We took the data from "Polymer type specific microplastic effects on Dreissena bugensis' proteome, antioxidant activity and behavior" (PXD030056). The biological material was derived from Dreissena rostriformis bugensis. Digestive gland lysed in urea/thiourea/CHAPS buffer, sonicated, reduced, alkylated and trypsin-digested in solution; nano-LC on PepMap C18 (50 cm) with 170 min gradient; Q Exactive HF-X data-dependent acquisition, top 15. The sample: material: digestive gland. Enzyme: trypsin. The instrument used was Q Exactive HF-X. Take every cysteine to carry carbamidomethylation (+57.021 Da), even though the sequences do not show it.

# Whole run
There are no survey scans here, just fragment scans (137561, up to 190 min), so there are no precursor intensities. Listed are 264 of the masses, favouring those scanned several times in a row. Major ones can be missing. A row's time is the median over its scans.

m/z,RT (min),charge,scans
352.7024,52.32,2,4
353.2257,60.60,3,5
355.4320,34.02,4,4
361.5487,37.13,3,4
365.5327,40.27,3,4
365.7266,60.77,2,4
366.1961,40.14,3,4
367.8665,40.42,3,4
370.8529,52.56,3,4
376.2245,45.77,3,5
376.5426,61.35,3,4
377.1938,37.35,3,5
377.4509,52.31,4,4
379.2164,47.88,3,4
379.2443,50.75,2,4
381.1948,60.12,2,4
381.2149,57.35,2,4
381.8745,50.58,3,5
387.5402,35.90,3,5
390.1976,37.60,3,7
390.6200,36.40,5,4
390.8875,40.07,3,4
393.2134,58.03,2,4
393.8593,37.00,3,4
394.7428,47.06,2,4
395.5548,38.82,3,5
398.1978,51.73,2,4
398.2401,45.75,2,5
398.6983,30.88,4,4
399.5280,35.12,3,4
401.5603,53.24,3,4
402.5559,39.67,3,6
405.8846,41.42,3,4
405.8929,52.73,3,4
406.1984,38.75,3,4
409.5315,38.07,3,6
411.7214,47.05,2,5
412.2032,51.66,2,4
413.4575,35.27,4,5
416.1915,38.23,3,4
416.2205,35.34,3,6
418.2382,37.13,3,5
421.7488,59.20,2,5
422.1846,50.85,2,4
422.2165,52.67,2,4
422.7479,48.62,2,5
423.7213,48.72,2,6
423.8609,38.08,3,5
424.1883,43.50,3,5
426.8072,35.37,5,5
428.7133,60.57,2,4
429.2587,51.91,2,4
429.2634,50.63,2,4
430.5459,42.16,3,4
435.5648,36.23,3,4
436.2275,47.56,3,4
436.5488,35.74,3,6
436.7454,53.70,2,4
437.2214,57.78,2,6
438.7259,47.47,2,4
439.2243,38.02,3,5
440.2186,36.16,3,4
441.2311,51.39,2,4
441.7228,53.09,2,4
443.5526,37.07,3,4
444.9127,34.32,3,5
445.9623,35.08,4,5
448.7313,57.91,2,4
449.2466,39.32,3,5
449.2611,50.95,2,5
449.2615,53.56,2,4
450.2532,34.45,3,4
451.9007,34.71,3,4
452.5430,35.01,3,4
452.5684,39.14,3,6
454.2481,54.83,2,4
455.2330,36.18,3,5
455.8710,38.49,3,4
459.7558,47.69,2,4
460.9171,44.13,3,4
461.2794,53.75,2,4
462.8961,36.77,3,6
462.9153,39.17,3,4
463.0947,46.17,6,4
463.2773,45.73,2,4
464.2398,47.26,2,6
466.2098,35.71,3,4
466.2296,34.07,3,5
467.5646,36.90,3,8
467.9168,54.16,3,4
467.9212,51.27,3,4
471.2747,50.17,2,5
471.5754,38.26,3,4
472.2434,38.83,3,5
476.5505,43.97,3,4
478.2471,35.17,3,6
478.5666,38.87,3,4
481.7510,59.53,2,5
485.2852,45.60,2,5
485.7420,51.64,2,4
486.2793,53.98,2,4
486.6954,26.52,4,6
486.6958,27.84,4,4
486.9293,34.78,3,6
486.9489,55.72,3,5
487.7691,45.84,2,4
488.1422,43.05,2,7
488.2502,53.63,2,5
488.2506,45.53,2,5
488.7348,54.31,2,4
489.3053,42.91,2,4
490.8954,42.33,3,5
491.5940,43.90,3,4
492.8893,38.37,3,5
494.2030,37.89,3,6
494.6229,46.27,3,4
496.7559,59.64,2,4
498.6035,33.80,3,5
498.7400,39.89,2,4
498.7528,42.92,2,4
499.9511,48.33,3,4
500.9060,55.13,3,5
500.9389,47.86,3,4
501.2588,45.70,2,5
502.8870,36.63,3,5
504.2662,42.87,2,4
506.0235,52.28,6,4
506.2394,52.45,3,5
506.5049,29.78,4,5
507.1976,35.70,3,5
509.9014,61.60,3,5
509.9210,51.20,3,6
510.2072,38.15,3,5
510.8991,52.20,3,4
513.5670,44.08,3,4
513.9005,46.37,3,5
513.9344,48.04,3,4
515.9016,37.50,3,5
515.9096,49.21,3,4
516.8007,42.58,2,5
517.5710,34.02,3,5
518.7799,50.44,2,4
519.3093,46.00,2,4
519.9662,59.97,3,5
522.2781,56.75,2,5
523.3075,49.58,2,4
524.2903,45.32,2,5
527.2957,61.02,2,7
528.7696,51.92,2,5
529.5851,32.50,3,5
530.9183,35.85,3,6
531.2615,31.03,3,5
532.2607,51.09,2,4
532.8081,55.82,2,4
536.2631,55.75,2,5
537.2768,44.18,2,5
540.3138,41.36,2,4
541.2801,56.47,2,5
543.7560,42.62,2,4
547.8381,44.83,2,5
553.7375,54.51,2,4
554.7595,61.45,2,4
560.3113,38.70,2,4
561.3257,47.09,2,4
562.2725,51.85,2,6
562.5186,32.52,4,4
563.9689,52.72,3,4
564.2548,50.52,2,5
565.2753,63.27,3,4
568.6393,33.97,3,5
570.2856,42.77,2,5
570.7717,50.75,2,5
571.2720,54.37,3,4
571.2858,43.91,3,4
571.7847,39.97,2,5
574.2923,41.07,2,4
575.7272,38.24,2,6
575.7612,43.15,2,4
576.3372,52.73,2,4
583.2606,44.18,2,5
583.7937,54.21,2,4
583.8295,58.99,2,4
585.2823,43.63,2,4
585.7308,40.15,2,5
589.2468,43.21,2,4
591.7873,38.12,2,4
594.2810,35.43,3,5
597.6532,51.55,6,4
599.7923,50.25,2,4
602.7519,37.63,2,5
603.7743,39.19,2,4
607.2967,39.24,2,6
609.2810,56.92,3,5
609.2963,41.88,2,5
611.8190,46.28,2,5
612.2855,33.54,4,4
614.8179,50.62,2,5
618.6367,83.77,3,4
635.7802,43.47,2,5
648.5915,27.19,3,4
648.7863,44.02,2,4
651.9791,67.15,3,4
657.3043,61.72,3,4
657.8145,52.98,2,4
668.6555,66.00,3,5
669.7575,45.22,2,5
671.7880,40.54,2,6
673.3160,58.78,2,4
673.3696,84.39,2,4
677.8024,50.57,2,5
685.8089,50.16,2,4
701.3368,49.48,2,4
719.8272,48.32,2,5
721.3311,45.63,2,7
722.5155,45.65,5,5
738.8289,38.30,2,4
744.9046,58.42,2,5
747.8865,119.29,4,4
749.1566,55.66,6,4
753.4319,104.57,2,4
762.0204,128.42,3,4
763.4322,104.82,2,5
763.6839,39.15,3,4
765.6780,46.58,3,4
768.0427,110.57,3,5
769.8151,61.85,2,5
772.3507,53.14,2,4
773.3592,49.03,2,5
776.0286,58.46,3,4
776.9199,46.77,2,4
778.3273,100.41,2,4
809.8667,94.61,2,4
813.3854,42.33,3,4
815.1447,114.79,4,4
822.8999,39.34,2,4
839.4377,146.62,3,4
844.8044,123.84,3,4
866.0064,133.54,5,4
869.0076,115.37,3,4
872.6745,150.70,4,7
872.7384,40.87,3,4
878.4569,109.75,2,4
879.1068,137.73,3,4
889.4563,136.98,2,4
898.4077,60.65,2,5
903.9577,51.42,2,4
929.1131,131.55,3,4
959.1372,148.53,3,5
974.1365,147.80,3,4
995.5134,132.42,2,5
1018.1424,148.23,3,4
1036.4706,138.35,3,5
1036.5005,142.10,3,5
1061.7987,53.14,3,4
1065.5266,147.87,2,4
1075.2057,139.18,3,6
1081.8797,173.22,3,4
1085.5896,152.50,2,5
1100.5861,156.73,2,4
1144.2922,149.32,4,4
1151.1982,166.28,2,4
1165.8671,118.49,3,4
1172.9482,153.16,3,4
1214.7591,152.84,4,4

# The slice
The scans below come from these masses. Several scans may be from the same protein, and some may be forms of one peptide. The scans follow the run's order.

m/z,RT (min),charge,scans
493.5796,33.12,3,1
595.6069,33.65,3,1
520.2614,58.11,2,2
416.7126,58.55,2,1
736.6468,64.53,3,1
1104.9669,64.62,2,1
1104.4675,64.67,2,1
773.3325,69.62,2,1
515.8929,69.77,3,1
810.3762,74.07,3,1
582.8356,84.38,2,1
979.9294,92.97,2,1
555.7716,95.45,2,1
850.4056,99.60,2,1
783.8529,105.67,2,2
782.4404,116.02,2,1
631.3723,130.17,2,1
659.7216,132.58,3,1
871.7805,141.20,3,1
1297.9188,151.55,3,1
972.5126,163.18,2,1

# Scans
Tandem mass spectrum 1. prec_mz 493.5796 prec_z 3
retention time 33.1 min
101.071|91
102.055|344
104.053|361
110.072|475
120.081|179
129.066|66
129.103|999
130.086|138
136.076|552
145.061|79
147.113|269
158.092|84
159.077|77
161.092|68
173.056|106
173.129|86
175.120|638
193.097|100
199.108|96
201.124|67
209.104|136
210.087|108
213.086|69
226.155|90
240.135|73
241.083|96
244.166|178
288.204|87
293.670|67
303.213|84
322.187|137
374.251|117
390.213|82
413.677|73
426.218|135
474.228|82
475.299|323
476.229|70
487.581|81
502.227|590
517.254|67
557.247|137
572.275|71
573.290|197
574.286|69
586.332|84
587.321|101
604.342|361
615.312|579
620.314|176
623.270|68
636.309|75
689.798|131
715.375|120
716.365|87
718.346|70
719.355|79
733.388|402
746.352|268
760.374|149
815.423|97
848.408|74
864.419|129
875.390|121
Peptide: SREEIMEETAKR (very high, 99%)
Explained peaks: 102.055 [imm E], 104.053 [imm M], 158.092 [y1-NH3], 175.120 [y1], 293.670 [y5-H2O^2+], 303.213 [y2], 374.251 [y3], 474.228 [a4], 475.299 [y4], 487.581 [parent-H2O^3+], 502.227 [b4], 586.332 [y5-H2O], 587.321 [y5-NH3], 604.342 [y5], 615.312 [b5], 715.375 [y6-H2O], 716.365 [y6-NH3], 733.388 [y6], 746.352 [b6], 864.419 [y7], 875.390 [b7]

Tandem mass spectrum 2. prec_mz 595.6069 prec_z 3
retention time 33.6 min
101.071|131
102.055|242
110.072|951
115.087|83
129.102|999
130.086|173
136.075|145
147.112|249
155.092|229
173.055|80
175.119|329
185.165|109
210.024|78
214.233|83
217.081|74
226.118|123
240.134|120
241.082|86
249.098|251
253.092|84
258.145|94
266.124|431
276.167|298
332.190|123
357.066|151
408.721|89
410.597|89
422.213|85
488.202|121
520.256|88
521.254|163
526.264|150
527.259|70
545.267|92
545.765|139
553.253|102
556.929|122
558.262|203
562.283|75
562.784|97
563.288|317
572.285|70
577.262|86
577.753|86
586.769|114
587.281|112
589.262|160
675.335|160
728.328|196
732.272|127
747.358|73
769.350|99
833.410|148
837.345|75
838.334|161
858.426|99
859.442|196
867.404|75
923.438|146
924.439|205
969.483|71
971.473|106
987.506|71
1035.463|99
Peptide: no peptide assigned

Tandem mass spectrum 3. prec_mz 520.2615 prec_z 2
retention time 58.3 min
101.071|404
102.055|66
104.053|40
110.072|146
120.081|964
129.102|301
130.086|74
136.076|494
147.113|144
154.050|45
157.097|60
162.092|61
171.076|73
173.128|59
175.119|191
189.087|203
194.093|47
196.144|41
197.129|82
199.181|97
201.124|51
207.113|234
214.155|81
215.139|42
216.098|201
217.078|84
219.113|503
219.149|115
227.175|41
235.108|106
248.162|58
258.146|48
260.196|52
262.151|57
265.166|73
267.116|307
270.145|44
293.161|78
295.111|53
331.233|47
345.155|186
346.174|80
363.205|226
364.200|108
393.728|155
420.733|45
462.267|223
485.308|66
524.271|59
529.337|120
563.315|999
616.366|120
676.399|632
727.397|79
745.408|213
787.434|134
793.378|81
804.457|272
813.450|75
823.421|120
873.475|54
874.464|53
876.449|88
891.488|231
Peptide: YMESPTALK (very high, 98%)
Explained peaks: 102.055 [imm E], 104.053 [imm M], 129.102 [y1-H2O], 130.086 [y1-NH3], 136.076 [imm Y], 147.113 [y1], 260.196 [y2], 267.116 [a2], 295.111 [b2], 331.233 [y3], 364.200 [y7-H2O^2+], 529.337 [y5], 616.366 [y6], 727.397 [y7-H2O], 745.408 [y7], 876.449 [y8]

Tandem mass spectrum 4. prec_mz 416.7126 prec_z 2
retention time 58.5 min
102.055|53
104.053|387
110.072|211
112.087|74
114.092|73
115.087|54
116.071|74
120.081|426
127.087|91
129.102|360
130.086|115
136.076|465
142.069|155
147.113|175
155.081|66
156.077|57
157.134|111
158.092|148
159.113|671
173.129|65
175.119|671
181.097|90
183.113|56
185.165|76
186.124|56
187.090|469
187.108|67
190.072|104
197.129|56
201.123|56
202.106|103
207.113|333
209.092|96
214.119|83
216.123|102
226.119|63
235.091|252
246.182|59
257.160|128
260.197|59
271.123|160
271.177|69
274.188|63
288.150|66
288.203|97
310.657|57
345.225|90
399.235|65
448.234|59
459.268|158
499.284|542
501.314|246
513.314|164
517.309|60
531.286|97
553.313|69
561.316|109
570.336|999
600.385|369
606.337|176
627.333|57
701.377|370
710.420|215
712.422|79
Peptide: MMGPAGLR (high, 95%)
Explained peaks: 104.053 [imm M], 112.087 [imm R-NH3], 158.092 [y1-NH3], 175.119 [y1], 226.119 [int. GPA], 235.091 [a2], 257.160 [y5^2+], 271.177 [y2-NH3], 288.203 [y2], 345.225 [y3], 399.235 [y4-NH3], 513.314 [y5], 553.313 [y6-NH3], 570.336 [y6], 701.377 [y7]

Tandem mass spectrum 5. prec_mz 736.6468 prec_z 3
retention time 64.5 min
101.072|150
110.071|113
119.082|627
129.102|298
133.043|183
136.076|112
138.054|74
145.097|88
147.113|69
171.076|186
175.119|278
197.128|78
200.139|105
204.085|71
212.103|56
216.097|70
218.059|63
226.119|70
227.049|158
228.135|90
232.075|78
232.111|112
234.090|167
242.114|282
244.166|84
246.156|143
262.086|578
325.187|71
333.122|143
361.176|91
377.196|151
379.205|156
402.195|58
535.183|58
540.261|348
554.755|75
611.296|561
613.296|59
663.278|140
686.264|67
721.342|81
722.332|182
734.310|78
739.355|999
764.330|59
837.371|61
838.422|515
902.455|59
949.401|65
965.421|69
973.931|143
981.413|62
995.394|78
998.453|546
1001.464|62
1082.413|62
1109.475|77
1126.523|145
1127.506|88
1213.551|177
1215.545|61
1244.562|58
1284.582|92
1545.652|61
Peptide: TCASDKTCASQCVQAYMAR (very high, 99%)
Explained peaks: 101.072 [imm Q], 133.043 [imm C(cam)], 136.076 [imm Y], 175.119 [y1], 200.139 [int. VQ-CO], 216.097 [int. SQ], 228.135 [int. VQ], 232.075 [int. CA], 234.090 [a2], 246.156 [y2], 262.086 [b2], 333.122 [b3], 377.196 [y3], 402.195 [int. ASDK], 535.183 [b5], 540.261 [y4], 611.296 [y5], 663.278 [b6], 722.332 [y6-NH3], 739.355 [y6], 764.330 [b7], 837.371 [y14^2+], 838.422 [y7], 965.421 [y17-NH3^2+], 973.931 [y17^2+], 995.394 [b9], 998.453 [y8], 1082.413 [b10], 1109.475 [y9-NH3], 1126.523 [y9], 1213.551 [y10], 1284.582 [y11], 1545.652 [y13]

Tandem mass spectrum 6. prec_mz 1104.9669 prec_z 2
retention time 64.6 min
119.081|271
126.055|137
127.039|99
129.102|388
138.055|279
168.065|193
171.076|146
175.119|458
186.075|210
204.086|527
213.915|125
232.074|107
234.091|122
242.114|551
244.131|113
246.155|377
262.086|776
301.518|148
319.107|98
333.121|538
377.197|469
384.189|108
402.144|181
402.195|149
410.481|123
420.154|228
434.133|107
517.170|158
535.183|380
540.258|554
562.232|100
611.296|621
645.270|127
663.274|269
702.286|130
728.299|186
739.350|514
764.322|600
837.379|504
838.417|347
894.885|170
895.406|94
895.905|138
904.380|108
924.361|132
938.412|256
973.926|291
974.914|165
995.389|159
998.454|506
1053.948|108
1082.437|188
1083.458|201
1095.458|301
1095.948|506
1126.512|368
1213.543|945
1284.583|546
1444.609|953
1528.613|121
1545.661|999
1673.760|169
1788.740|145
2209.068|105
Peptide: TCASDKTCASQCVQAYMAR with an M+1 precursor (very high, 99%)
Explained peaks: 175.119 [y1], 232.074 [int. CA], 234.091 [a2], 244.131 [int. DK], 246.155 [y2], 262.086 [b2], 319.107 [int. CAS], 333.121 [b3], 377.197 [y3], 402.144 [b4-H2O], 402.195 [int. ASDK], 420.154 [b4], 434.133 [int. CASD], 517.170 [b5-H2O], 535.183 [b5], 540.258 [y4], 611.296 [y5], 645.270 [b6-H2O], 663.274 [b6], 739.350 [y6], 764.322 [b7], 837.379 [y14^2+], 838.417 [y7], 894.885 [y15^2+], 924.361 [b8], 938.412 [y16^2+], 973.926 [y17^2+], 995.389 [b9], 998.454 [y8], 1053.948 [y18^2+], 1082.437 [b10], 1095.458 [parent-H2O^2+], 1095.948 [parent-NH3^2+], 1126.512 [y9], 1213.543 [y10], 1284.583 [y11], 1444.609 [y12], 1528.613 [y13-NH3], 1545.661 [y13], 1673.760 [y14]

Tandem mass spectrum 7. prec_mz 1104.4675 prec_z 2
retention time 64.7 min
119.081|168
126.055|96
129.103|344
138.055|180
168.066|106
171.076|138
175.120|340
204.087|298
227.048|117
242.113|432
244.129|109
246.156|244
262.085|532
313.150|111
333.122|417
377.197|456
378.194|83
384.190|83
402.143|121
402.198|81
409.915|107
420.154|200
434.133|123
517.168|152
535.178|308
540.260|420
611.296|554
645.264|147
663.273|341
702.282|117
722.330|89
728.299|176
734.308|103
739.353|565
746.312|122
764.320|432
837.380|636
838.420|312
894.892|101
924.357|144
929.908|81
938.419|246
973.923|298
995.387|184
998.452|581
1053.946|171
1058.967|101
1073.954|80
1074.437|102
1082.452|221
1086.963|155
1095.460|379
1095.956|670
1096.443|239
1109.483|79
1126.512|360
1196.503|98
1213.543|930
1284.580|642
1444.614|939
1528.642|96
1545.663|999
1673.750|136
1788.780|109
The same neutral mass as scan 5, at another charge and at about the same time. Recurring here: scan 5's y7, y8, y9, y10, y11, y13, y14^2+ and y17^2+.
Peptide: TCASDKTCASQCVQAYMAR (very high, 99%)
Explained peaks: 175.120 [y1], 244.129 [int. DK], 246.156 [y2], 262.085 [b2], 333.122 [b3], 377.197 [y3], 402.143 [b4-H2O], 402.198 [int. ASDK], 420.154 [b4], 434.133 [int. CASD], 517.168 [b5-H2O], 535.178 [b5], 540.260 [y4], 611.296 [y5], 645.264 [b6-H2O], 663.273 [b6], 722.330 [y6-NH3], 739.353 [y6], 746.312 [b7-H2O], 764.320 [b7], 837.380 [y14^2+], 838.420 [y7], 894.892 [y15^2+], 924.357 [b8], 929.908 [y16-NH3^2+], 938.419 [y16^2+], 973.923 [y17^2+], 995.387 [b9], 998.452 [y8], 1053.946 [y18^2+], 1095.460 [parent-H2O^2+], 1095.956 [parent-NH3^2+], 1109.483 [y9-NH3], 1126.512 [y9], 1196.503 [y10-NH3], 1213.543 [y10], 1284.580 [y11], 1444.614 [y12], 1528.642 [y13-NH3], 1545.663 [y13], 1673.750 [y14], 1788.780 [y15]

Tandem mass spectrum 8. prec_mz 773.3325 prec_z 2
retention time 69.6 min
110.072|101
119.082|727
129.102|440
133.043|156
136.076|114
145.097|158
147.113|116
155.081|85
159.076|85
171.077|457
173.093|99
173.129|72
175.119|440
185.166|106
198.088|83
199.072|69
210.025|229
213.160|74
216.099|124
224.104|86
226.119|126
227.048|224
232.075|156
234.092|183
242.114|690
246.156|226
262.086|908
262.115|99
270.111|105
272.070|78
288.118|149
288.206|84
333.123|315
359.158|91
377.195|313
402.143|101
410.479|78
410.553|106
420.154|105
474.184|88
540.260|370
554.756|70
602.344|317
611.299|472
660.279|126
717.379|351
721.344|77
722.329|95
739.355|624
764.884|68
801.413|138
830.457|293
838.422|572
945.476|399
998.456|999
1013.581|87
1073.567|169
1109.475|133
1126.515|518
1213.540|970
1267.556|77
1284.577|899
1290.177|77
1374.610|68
Compared with scan 5, this peptide measures about 662.27 Da lighter. Recurring here: scan 5's y4, y5, y6, y7, y8, y9, y10 and y11. Moved by the same mass: scan 5's b10 to 420.154 (b4 here).
Peptide: TCASQCVQAYMAR (very high, 99%)
Explained peaks: 133.043 [imm C(cam)], 136.076 [imm Y], 159.076 [int. AS], 175.119 [y1], 198.088 [int. SQ-H2O], 216.099 [int. SQ], 232.075 [int. CA], 234.092 [a2], 246.156 [y2], 262.086 [b2], 333.123 [b3], 377.195 [y3], 402.143 [b4-H2O], 420.154 [b4], 540.260 [y4], 611.299 [y5], 722.329 [y6-NH3], 739.355 [y6], 838.422 [y7], 998.456 [y8], 1109.475 [y9-NH3], 1126.515 [y9], 1213.540 [y10], 1267.556 [y11-NH3], 1284.577 [y11]

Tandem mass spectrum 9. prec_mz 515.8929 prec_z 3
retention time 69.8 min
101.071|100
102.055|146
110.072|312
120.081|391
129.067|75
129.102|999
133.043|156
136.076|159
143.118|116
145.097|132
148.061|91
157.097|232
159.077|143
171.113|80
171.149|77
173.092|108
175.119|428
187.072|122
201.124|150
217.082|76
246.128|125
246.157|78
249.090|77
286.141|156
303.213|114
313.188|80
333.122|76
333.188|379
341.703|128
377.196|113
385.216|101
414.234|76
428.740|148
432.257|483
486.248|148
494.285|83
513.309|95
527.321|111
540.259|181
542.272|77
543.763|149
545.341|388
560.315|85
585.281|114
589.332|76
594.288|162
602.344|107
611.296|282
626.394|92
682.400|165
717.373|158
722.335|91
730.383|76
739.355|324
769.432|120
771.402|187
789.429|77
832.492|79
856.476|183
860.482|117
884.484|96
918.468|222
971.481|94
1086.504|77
Same neutral mass as scan 8, at another charge and at about the same time. Shared peaks include scan 8's b3, y1, y2, y3, y4, y5 and y6.
Peptide: TCASQCVQAYMAR (very high, 98%)
Explained peaks: 101.071 [imm Q], 133.043 [imm C(cam)], 136.076 [imm Y], 175.119 [y1], 246.157 [y2], 333.122 [b3], 377.196 [y3], 540.259 [y4], 611.296 [y5], 722.335 [y6-NH3], 739.355 [y6]

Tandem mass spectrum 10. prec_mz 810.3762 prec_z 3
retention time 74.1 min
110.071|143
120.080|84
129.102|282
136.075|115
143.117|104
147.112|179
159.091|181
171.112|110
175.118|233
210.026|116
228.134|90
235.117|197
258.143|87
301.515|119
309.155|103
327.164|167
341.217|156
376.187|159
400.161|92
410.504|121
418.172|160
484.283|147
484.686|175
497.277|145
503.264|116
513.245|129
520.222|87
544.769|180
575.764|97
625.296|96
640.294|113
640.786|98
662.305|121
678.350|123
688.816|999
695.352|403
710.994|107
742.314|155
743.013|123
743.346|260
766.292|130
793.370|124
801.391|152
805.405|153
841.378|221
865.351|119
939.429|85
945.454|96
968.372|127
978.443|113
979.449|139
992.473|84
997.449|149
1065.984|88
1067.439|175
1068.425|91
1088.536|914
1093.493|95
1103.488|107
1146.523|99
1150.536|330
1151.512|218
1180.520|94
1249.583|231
Peptide: MAPHCQQDVIVGNWDRPYDK (high, 90%)
Explained peaks: 110.071 [imm H], 129.102 [y1-H2O], 136.075 [imm Y], 147.112 [y1], 159.091 [imm W], 418.172 [b7-H2O^2+], 484.686 [b8^2+], 575.764 [y9^2+], 625.296 [y10^2+], 640.294 [b11^2+], 678.350 [y5], 743.013 [y18^3+], 743.346 [y18^3+ iso1], 766.292 [int. PHCQQD], 793.370 [y6], 968.372 [b8], 979.449 [y7], 1067.439 [b9], 1093.493 [y8], 1150.536 [y9], 1180.520 [b10], 1249.583 [y10]

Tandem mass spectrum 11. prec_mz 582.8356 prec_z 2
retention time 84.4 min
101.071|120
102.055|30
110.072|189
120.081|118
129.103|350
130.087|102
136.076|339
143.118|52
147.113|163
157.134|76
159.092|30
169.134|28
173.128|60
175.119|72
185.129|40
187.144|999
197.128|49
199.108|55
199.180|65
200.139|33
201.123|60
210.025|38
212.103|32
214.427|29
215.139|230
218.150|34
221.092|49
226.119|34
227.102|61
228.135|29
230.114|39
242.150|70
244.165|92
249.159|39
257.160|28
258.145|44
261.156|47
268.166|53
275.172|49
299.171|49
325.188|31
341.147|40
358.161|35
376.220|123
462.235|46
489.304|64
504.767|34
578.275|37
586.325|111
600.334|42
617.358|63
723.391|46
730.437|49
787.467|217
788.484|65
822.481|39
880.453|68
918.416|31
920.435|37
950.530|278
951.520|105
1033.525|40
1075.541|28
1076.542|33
Peptide: TLYGLQLTQK (very high, 99%)
Explained peaks: 101.071 [imm Q], 129.103 [y1-H2O], 130.087 [y1-NH3], 136.076 [imm Y], 147.113 [y1], 187.144 [a2], 197.128 [b2-H2O], 212.103 [int. TQ-H2O], 215.139 [b2], 221.092 [int. YG], 230.114 [int. TQ], 242.150 [int. LQ], 257.160 [y2-H2O], 258.145 [y2-NH3], 275.172 [y2], 299.171 [int. GLQ], 376.220 [y3], 462.235 [int. YGLQ], 489.304 [y4], 600.334 [y5-NH3], 617.358 [y5], 787.467 [y7], 950.530 [y8]

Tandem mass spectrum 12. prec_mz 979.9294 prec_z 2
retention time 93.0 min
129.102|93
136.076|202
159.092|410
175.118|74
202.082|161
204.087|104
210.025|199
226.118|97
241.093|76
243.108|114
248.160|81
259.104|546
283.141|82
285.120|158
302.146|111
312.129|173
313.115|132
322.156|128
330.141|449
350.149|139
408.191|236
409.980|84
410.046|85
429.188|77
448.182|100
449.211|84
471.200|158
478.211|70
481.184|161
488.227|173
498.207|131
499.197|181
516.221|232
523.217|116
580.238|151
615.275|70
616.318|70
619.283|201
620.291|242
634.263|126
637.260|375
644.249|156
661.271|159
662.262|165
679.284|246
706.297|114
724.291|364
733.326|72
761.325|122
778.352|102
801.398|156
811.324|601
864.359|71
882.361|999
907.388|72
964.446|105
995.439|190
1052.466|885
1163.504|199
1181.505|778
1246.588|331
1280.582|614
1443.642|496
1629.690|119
Peptide: SNGAWYVEGIASSGGDCTK (very high, 99%)
Explained peaks: 129.102 [y1-H2O], 136.076 [imm Y], 159.092 [imm W], 202.082 [b2], 241.093 [b3-H2O], 243.108 [int. NGA], 248.160 [y2], 259.104 [b3], 302.146 [a4], 312.129 [b4-H2O], 313.115 [b4-NH3], 322.156 [int. WY-CO], 330.141 [b4], 350.149 [int. WY], 408.191 [y3], 429.188 [int. NGAW], 478.211 [int. GAWY], 488.227 [a5], 498.207 [b5-H2O], 499.197 [b5-NH3], 516.221 [b5], 523.217 [y4], 580.238 [y5], 637.260 [y6], 661.271 [b6-H2O], 662.262 [b6-NH3], 679.284 [b6], 724.291 [y7], 761.325 [b7-NH3], 778.352 [b7], 811.324 [y8], 864.359 [y9-H2O], 882.361 [y9], 907.388 [b8], 995.439 [y10], 1052.466 [y11], 1163.504 [y12-H2O], 1181.505 [y12], 1280.582 [y13], 1443.642 [y14]

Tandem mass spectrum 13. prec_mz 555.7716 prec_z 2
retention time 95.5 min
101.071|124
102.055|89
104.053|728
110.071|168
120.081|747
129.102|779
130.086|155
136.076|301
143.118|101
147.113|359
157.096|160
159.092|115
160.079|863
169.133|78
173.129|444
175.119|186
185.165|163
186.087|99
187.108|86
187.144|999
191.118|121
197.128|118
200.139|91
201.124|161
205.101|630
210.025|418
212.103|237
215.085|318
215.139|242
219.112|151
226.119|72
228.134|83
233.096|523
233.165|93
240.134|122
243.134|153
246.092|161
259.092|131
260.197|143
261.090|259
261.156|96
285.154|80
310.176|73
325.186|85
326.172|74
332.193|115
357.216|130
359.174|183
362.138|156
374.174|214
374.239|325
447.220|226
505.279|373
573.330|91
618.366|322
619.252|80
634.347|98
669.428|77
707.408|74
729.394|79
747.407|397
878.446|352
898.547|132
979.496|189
Peptide: MTMEIMNLK (very high, 99%)
Explained peaks: 102.055 [imm E], 104.053 [imm M], 129.102 [y1-H2O], 130.086 [y1-NH3], 147.113 [y1], 205.101 [a2], 215.085 [b2-H2O], 233.096 [b2], 260.197 [y2], 357.216 [y3-NH3], 359.174 [int. IMN], 362.138 [int. TME], 374.174 [int. MEI], 374.239 [y3], 505.279 [y4], 618.366 [y5], 729.394 [y6-H2O], 747.407 [y6], 878.446 [y7], 979.496 [y8]

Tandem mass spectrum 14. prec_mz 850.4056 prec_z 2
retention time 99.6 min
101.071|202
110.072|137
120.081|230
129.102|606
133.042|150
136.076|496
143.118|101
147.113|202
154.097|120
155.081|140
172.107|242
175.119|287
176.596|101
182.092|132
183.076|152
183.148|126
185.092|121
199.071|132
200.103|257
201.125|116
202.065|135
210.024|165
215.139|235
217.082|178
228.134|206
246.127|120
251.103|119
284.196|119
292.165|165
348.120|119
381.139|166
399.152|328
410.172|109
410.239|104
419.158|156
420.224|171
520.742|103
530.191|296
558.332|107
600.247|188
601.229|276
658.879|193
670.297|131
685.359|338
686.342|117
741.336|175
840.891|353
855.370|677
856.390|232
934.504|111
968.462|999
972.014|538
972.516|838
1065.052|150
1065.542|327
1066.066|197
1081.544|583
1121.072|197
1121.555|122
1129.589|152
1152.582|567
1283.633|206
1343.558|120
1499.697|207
Peptide: QASEMAILNANYMSR with an M+1 precursor (very high, 99%)
Explained peaks: 101.071 [a1], 136.076 [imm Y], 172.107 [a2], 175.119 [y1], 182.092 [b2-H2O], 183.076 [b2-NH3], 199.071 [int. SE-H2O], 200.103 [b2], 217.082 [int. SE], 228.134 [int. LN], 348.120 [int. SEM], 399.152 [b4-NH3], 419.158 [int. ASEM], 530.191 [b5-NH3], 600.247 [b6-H2O], 601.229 [b6-NH3], 670.297 [y5], 741.336 [y6], 840.891 [parent-H2O^2+], 855.370 [y7], 968.462 [y8], 1081.544 [y9], 1152.582 [y10], 1283.633 [y11], 1499.697 [y13]

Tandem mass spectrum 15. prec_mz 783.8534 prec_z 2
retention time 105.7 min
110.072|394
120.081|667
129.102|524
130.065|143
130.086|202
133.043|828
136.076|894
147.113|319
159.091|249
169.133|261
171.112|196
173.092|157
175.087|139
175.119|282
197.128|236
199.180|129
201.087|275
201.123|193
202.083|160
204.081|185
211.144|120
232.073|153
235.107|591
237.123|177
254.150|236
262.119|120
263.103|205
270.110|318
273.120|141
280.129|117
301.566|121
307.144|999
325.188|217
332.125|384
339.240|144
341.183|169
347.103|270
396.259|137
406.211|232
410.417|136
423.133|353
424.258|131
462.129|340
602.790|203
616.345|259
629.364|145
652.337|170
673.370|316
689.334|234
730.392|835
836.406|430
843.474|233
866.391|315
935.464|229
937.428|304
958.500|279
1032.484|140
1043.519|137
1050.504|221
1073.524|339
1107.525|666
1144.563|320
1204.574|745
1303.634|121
Peptide: DFCADDIGGPLVCK (very high, 99%)
Explained peaks: 120.081 [imm F], 129.102 [y1-H2O], 130.086 [y1-NH3], 133.043 [imm C(cam)], 147.113 [y1], 235.107 [a2], 263.103 [b2], 307.144 [y2], 325.188 [int. IGGP], 347.103 [int. CAD], 406.211 [y3], 423.133 [b3], 462.129 [int. CADD], 616.345 [y5], 673.370 [y6], 730.392 [y7], 843.474 [y8], 958.500 [y9], 1073.524 [y10], 1144.563 [y11]

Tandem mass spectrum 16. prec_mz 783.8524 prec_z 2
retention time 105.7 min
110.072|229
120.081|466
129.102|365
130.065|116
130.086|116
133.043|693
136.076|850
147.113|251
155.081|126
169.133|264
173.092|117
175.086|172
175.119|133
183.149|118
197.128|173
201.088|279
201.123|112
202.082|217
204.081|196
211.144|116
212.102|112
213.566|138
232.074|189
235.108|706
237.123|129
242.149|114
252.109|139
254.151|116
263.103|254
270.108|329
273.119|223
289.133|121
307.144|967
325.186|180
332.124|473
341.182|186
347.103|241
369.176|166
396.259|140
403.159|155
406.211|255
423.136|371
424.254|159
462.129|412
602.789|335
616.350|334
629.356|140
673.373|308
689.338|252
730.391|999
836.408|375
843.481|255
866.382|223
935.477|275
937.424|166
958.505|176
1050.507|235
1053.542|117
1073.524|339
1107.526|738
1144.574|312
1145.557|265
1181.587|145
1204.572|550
The same precursor as scan 15 and at about the same time. Recurring here: that scan's y3, y5, y6, y7, y8, y9, y10 and y11.
Peptide: DFCADDIGGPLVCK (very high, 99%)
Explained peaks: 120.081 [imm F], 129.102 [y1-H2O], 130.086 [y1-NH3], 133.043 [imm C(cam)], 147.113 [y1], 212.102 [int. GGP], 235.108 [a2], 263.103 [b2], 289.133 [y2-H2O], 307.144 [y2], 325.186 [int. IGGP], 347.103 [int. CAD], 406.211 [y3], 423.136 [b3], 462.129 [int. CADD], 616.350 [y5], 673.373 [y6], 730.391 [y7], 843.481 [y8], 958.505 [y9], 1073.524 [y10], 1144.574 [y11]

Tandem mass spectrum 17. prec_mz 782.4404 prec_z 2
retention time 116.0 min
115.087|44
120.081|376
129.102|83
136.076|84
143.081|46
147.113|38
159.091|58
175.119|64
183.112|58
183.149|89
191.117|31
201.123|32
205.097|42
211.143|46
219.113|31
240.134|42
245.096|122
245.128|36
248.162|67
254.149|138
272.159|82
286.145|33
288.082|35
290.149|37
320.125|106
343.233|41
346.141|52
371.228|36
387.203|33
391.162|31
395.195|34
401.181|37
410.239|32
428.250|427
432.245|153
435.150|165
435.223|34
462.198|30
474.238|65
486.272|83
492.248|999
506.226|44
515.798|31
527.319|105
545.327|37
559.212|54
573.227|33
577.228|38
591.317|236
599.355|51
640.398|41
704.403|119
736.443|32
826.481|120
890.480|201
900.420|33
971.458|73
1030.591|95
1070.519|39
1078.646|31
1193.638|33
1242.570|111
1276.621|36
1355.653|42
Peptide: VTAVYPAAFVIPSTK (very high, 99%)
Explained peaks: 120.081 [imm F], 129.102 [y1-H2O], 136.076 [imm Y], 147.113 [y1], 183.112 [b2-H2O], 201.123 [b2], 240.134 [int. PAA], 248.162 [y2], 254.149 [b3-H2O], 272.159 [b3], 290.149 [int. AAF], 343.233 [a4], 371.228 [b4], 387.203 [int. PAAF], 432.245 [y4], 435.223 [int. TAVY], 486.272 [int. PAAFV], 515.798 [y10^2+], 527.319 [y5-H2O], 545.327 [y5], 599.355 [int. PAAFVI], 1030.591 [y10]

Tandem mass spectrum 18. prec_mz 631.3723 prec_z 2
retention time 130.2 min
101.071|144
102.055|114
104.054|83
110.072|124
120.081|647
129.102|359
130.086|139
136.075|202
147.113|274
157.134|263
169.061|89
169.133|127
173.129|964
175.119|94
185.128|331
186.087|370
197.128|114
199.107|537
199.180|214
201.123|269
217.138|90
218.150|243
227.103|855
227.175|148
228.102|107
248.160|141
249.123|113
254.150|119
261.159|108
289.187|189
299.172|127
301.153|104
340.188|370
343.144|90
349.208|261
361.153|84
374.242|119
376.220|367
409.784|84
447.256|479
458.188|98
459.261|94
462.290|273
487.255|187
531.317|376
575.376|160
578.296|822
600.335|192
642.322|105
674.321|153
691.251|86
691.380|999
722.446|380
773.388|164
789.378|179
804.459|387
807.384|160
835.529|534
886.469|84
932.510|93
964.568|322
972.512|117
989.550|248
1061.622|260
Peptide: SLPELFIITTK (very high, 99%)
Explained peaks: 102.055 [imm E], 120.081 [imm F], 129.102 [y1-H2O], 130.086 [y1-NH3], 147.113 [y1], 173.129 [a2], 201.123 [b2], 248.160 [y2], 340.188 [int. LPE], 349.208 [y3], 374.242 [int. LFI], 462.290 [y4], 487.255 [int. PELF], 531.317 [y9^2+], 575.376 [y5], 600.335 [int. PELFI], 722.446 [y6], 835.529 [y7], 964.568 [y8], 1061.622 [y9]

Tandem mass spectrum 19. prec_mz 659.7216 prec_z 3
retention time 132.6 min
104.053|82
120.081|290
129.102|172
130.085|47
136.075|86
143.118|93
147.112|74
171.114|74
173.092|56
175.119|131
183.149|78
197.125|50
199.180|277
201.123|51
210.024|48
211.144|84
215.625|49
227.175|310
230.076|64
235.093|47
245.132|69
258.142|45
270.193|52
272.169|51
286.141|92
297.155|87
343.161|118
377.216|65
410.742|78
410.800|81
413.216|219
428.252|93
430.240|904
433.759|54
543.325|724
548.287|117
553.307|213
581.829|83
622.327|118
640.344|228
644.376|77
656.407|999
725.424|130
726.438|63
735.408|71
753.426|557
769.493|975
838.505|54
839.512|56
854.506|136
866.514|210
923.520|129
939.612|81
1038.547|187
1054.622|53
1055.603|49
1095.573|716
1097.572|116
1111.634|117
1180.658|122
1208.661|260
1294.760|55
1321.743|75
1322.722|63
Peptide: no peptide assigned

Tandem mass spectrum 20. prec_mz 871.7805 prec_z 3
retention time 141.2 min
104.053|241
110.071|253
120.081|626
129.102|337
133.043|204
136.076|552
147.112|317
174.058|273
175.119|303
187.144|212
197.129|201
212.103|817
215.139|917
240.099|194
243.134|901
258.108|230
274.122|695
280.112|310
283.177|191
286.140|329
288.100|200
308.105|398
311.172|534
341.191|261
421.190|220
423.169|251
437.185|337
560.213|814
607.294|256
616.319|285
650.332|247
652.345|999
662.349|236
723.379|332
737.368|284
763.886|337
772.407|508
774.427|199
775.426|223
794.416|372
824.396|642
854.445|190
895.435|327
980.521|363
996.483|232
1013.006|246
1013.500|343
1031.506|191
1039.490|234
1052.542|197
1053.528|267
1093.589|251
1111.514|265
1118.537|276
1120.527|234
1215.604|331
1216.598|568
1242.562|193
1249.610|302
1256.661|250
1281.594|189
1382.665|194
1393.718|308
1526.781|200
Peptide: no reliable match

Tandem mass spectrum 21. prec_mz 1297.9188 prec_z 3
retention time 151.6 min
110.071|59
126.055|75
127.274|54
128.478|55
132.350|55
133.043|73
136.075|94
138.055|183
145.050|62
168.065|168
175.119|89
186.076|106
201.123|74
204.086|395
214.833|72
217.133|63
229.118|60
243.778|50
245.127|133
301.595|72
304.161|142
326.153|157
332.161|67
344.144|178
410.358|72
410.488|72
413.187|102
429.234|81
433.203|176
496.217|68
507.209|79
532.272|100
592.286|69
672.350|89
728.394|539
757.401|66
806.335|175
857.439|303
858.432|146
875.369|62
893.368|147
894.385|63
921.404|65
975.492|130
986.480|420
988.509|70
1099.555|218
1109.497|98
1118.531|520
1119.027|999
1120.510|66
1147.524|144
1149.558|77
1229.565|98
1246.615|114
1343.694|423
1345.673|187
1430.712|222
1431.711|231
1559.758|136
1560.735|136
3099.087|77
Peptide: IDDIYGDQNLVCSCPPMSTYESPFIEEPVVEER with an M+3 precursor (very high, 98%)
Explained peaks: 133.043 [imm C(cam)], 136.075 [imm Y], 175.119 [y1], 201.123 [a2], 217.133 [int. PF-CO], 229.118 [b2], 245.127 [int. PF], 304.161 [y2], 326.153 [int. PPM], 332.161 [int. SPF], 344.144 [b3], 413.187 [int. PPMS], 433.203 [y3], 507.209 [int. DDIY], 532.272 [y4], 672.350 [y11^2+], 728.394 [y6], 857.439 [y7], 986.480 [y8], 1099.555 [y9], 1118.531 [y19^2+], 1119.027 [y19^2+ iso1], 1147.524 [b10], 1229.565 [b11-NH3], 1246.615 [b11], 1343.694 [y11], 1430.712 [y12], 1431.711 [y12 iso1], 1559.758 [y13]

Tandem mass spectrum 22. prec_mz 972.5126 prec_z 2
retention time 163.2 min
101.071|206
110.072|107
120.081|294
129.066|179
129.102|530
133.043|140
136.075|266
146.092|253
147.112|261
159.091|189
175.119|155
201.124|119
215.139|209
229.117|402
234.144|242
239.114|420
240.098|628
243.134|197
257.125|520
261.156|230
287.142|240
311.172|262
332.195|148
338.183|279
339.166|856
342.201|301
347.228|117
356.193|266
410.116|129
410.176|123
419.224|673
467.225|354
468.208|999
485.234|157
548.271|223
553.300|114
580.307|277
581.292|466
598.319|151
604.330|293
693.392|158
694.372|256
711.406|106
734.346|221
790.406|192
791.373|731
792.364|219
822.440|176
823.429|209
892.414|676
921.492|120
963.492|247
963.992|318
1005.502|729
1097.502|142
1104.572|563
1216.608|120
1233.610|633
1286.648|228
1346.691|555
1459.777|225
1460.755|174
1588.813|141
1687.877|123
Peptide: QQVELLEVLTGWESANK (high, 90%)
Explained peaks: 101.071 [a1], 129.102 [y1-H2O], 147.112 [y1], 159.091 [imm W], 201.124 [int. VE-CO], 215.139 [int. LT], 229.117 [int. VE], 239.114 [b2-H2O], 240.098 [b2-NH3], 243.134 [int. EL], 257.125 [b2], 261.156 [y2], 332.195 [y3], 338.183 [b3-H2O], 339.166 [b3-NH3], 342.201 [int. VEL], 356.193 [b3], 419.224 [y4], 467.225 [b4-H2O], 468.208 [b4-NH3], 485.234 [b4], 548.271 [y5], 580.307 [b5-H2O], 581.292 [b5-NH3], 598.319 [b5], 693.392 [b6-H2O], 694.372 [b6-NH3], 711.406 [b6], 734.346 [y6], 791.373 [y7], 822.440 [b7-H2O], 823.429 [b7-NH3], 892.414 [y8], 921.492 [b8-H2O], 963.492 [parent-H2O^2+], 963.992 [parent-NH3^2+], 1005.502 [y9], 1104.572 [y10], 1233.610 [y11], 1346.691 [y12], 1459.777 [y13], 1588.813 [y14], 1687.877 [y15]

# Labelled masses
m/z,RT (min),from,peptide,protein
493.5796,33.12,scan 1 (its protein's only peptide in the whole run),SREEIMEETAKR,Dynein heavy chain (A0A9D4D502) (rests on one peptide)
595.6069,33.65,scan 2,unknown,-
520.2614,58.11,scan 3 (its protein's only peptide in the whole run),YMESPTALK,peptide-methionine (R)-S-oxide reductase (A0A9D4RC51) (rests on one peptide)
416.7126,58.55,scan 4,MMGPAGLR,glycine dehydrogenase (aminomethyl-transferring) (A0A9D4HCN5)
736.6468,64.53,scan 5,TCASDKTCASQCVQAYMAR,lysozyme (A0A9D4KC82)
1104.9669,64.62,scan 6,TCASDKTCASQCVQAYMAR with an M+1 precursor,lysozyme (A0A9D4KC82)
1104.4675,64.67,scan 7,TCASDKTCASQCVQAYMAR,lysozyme (A0A9D4KC82)
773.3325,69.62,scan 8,TCASQCVQAYMAR,lysozyme (A0A9D4KC82)
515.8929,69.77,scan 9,TCASQCVQAYMAR,lysozyme (A0A9D4KC82)
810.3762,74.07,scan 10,MAPHCQQDVIVGNWDRPYDK,glycine dehydrogenase (aminomethyl-transferring) (A0A9D4HCN5)
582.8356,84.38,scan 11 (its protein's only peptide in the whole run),TLYGLQLTQK,Uncharacterized protein (A0A9D3YV64) (rests on one peptide)
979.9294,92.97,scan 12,SNGAWYVEGIASSGGDCTK,Peptidase S1 domain-containing protein (A0A9D4RK19)
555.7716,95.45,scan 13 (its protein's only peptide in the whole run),MTMEIMNLK,Lysosome-associated membrane glycoprotein 5 (A0A9D4G926) (rests on one peptide)
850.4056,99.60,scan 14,QASEMAILNANYMSR with an M+1 precursor,glycine dehydrogenase (aminomethyl-transferring) (A0A9D4HCN5)
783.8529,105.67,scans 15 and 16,DFCADDIGGPLVCK,Peptidase S1 domain-containing protein (A0A9D4RK19)
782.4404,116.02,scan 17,VTAVYPAAFVIPSTK,glycine dehydrogenase (aminomethyl-transferring) (A0A9D4HCN5)
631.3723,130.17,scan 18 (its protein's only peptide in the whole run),SLPELFIITTK,Uncharacterized protein (A0A9D4H5M3) (rests on one peptide)
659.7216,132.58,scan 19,unknown,-
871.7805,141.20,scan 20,unknown,-
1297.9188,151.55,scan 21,IDDIYGDQNLVCSCPPMSTYESPFIEEPVVEER with an M+3 precursor,glycine dehydrogenase (aminomethyl-transferring) (A0A9D4HCN5)
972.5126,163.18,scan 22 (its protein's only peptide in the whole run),QQVELLEVLTGWESANK,Phospholipid scramblase (A0A9D4ILA2) (rests on one peptide)

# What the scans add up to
- Scans 4, 10, 14, 17 and 21: 5 peptides of glycine dehydrogenase (aminomethyl-transferring) (DPMN_105065, A0A9D4HCN5, Dreissena polymorpha). These scans cover residues 258-280, 385-419 and 427-459 of its 463 residues.
- Scans 5, 6, 7, 8 and 9: 2 peptides of lysozyme (DPMN_110550, A0A9D4KC82, Dreissena polymorpha). These scans cover residues 94-112 of its 159 residues.
- Scans 12, 15 and 16: 2 peptides of Peptidase S1 domain-containing protein (DPMN_034797, A0A9D4RK19, Dreissena polymorpha). These scans cover residues 216-229 and 231-249 of its 280 residues.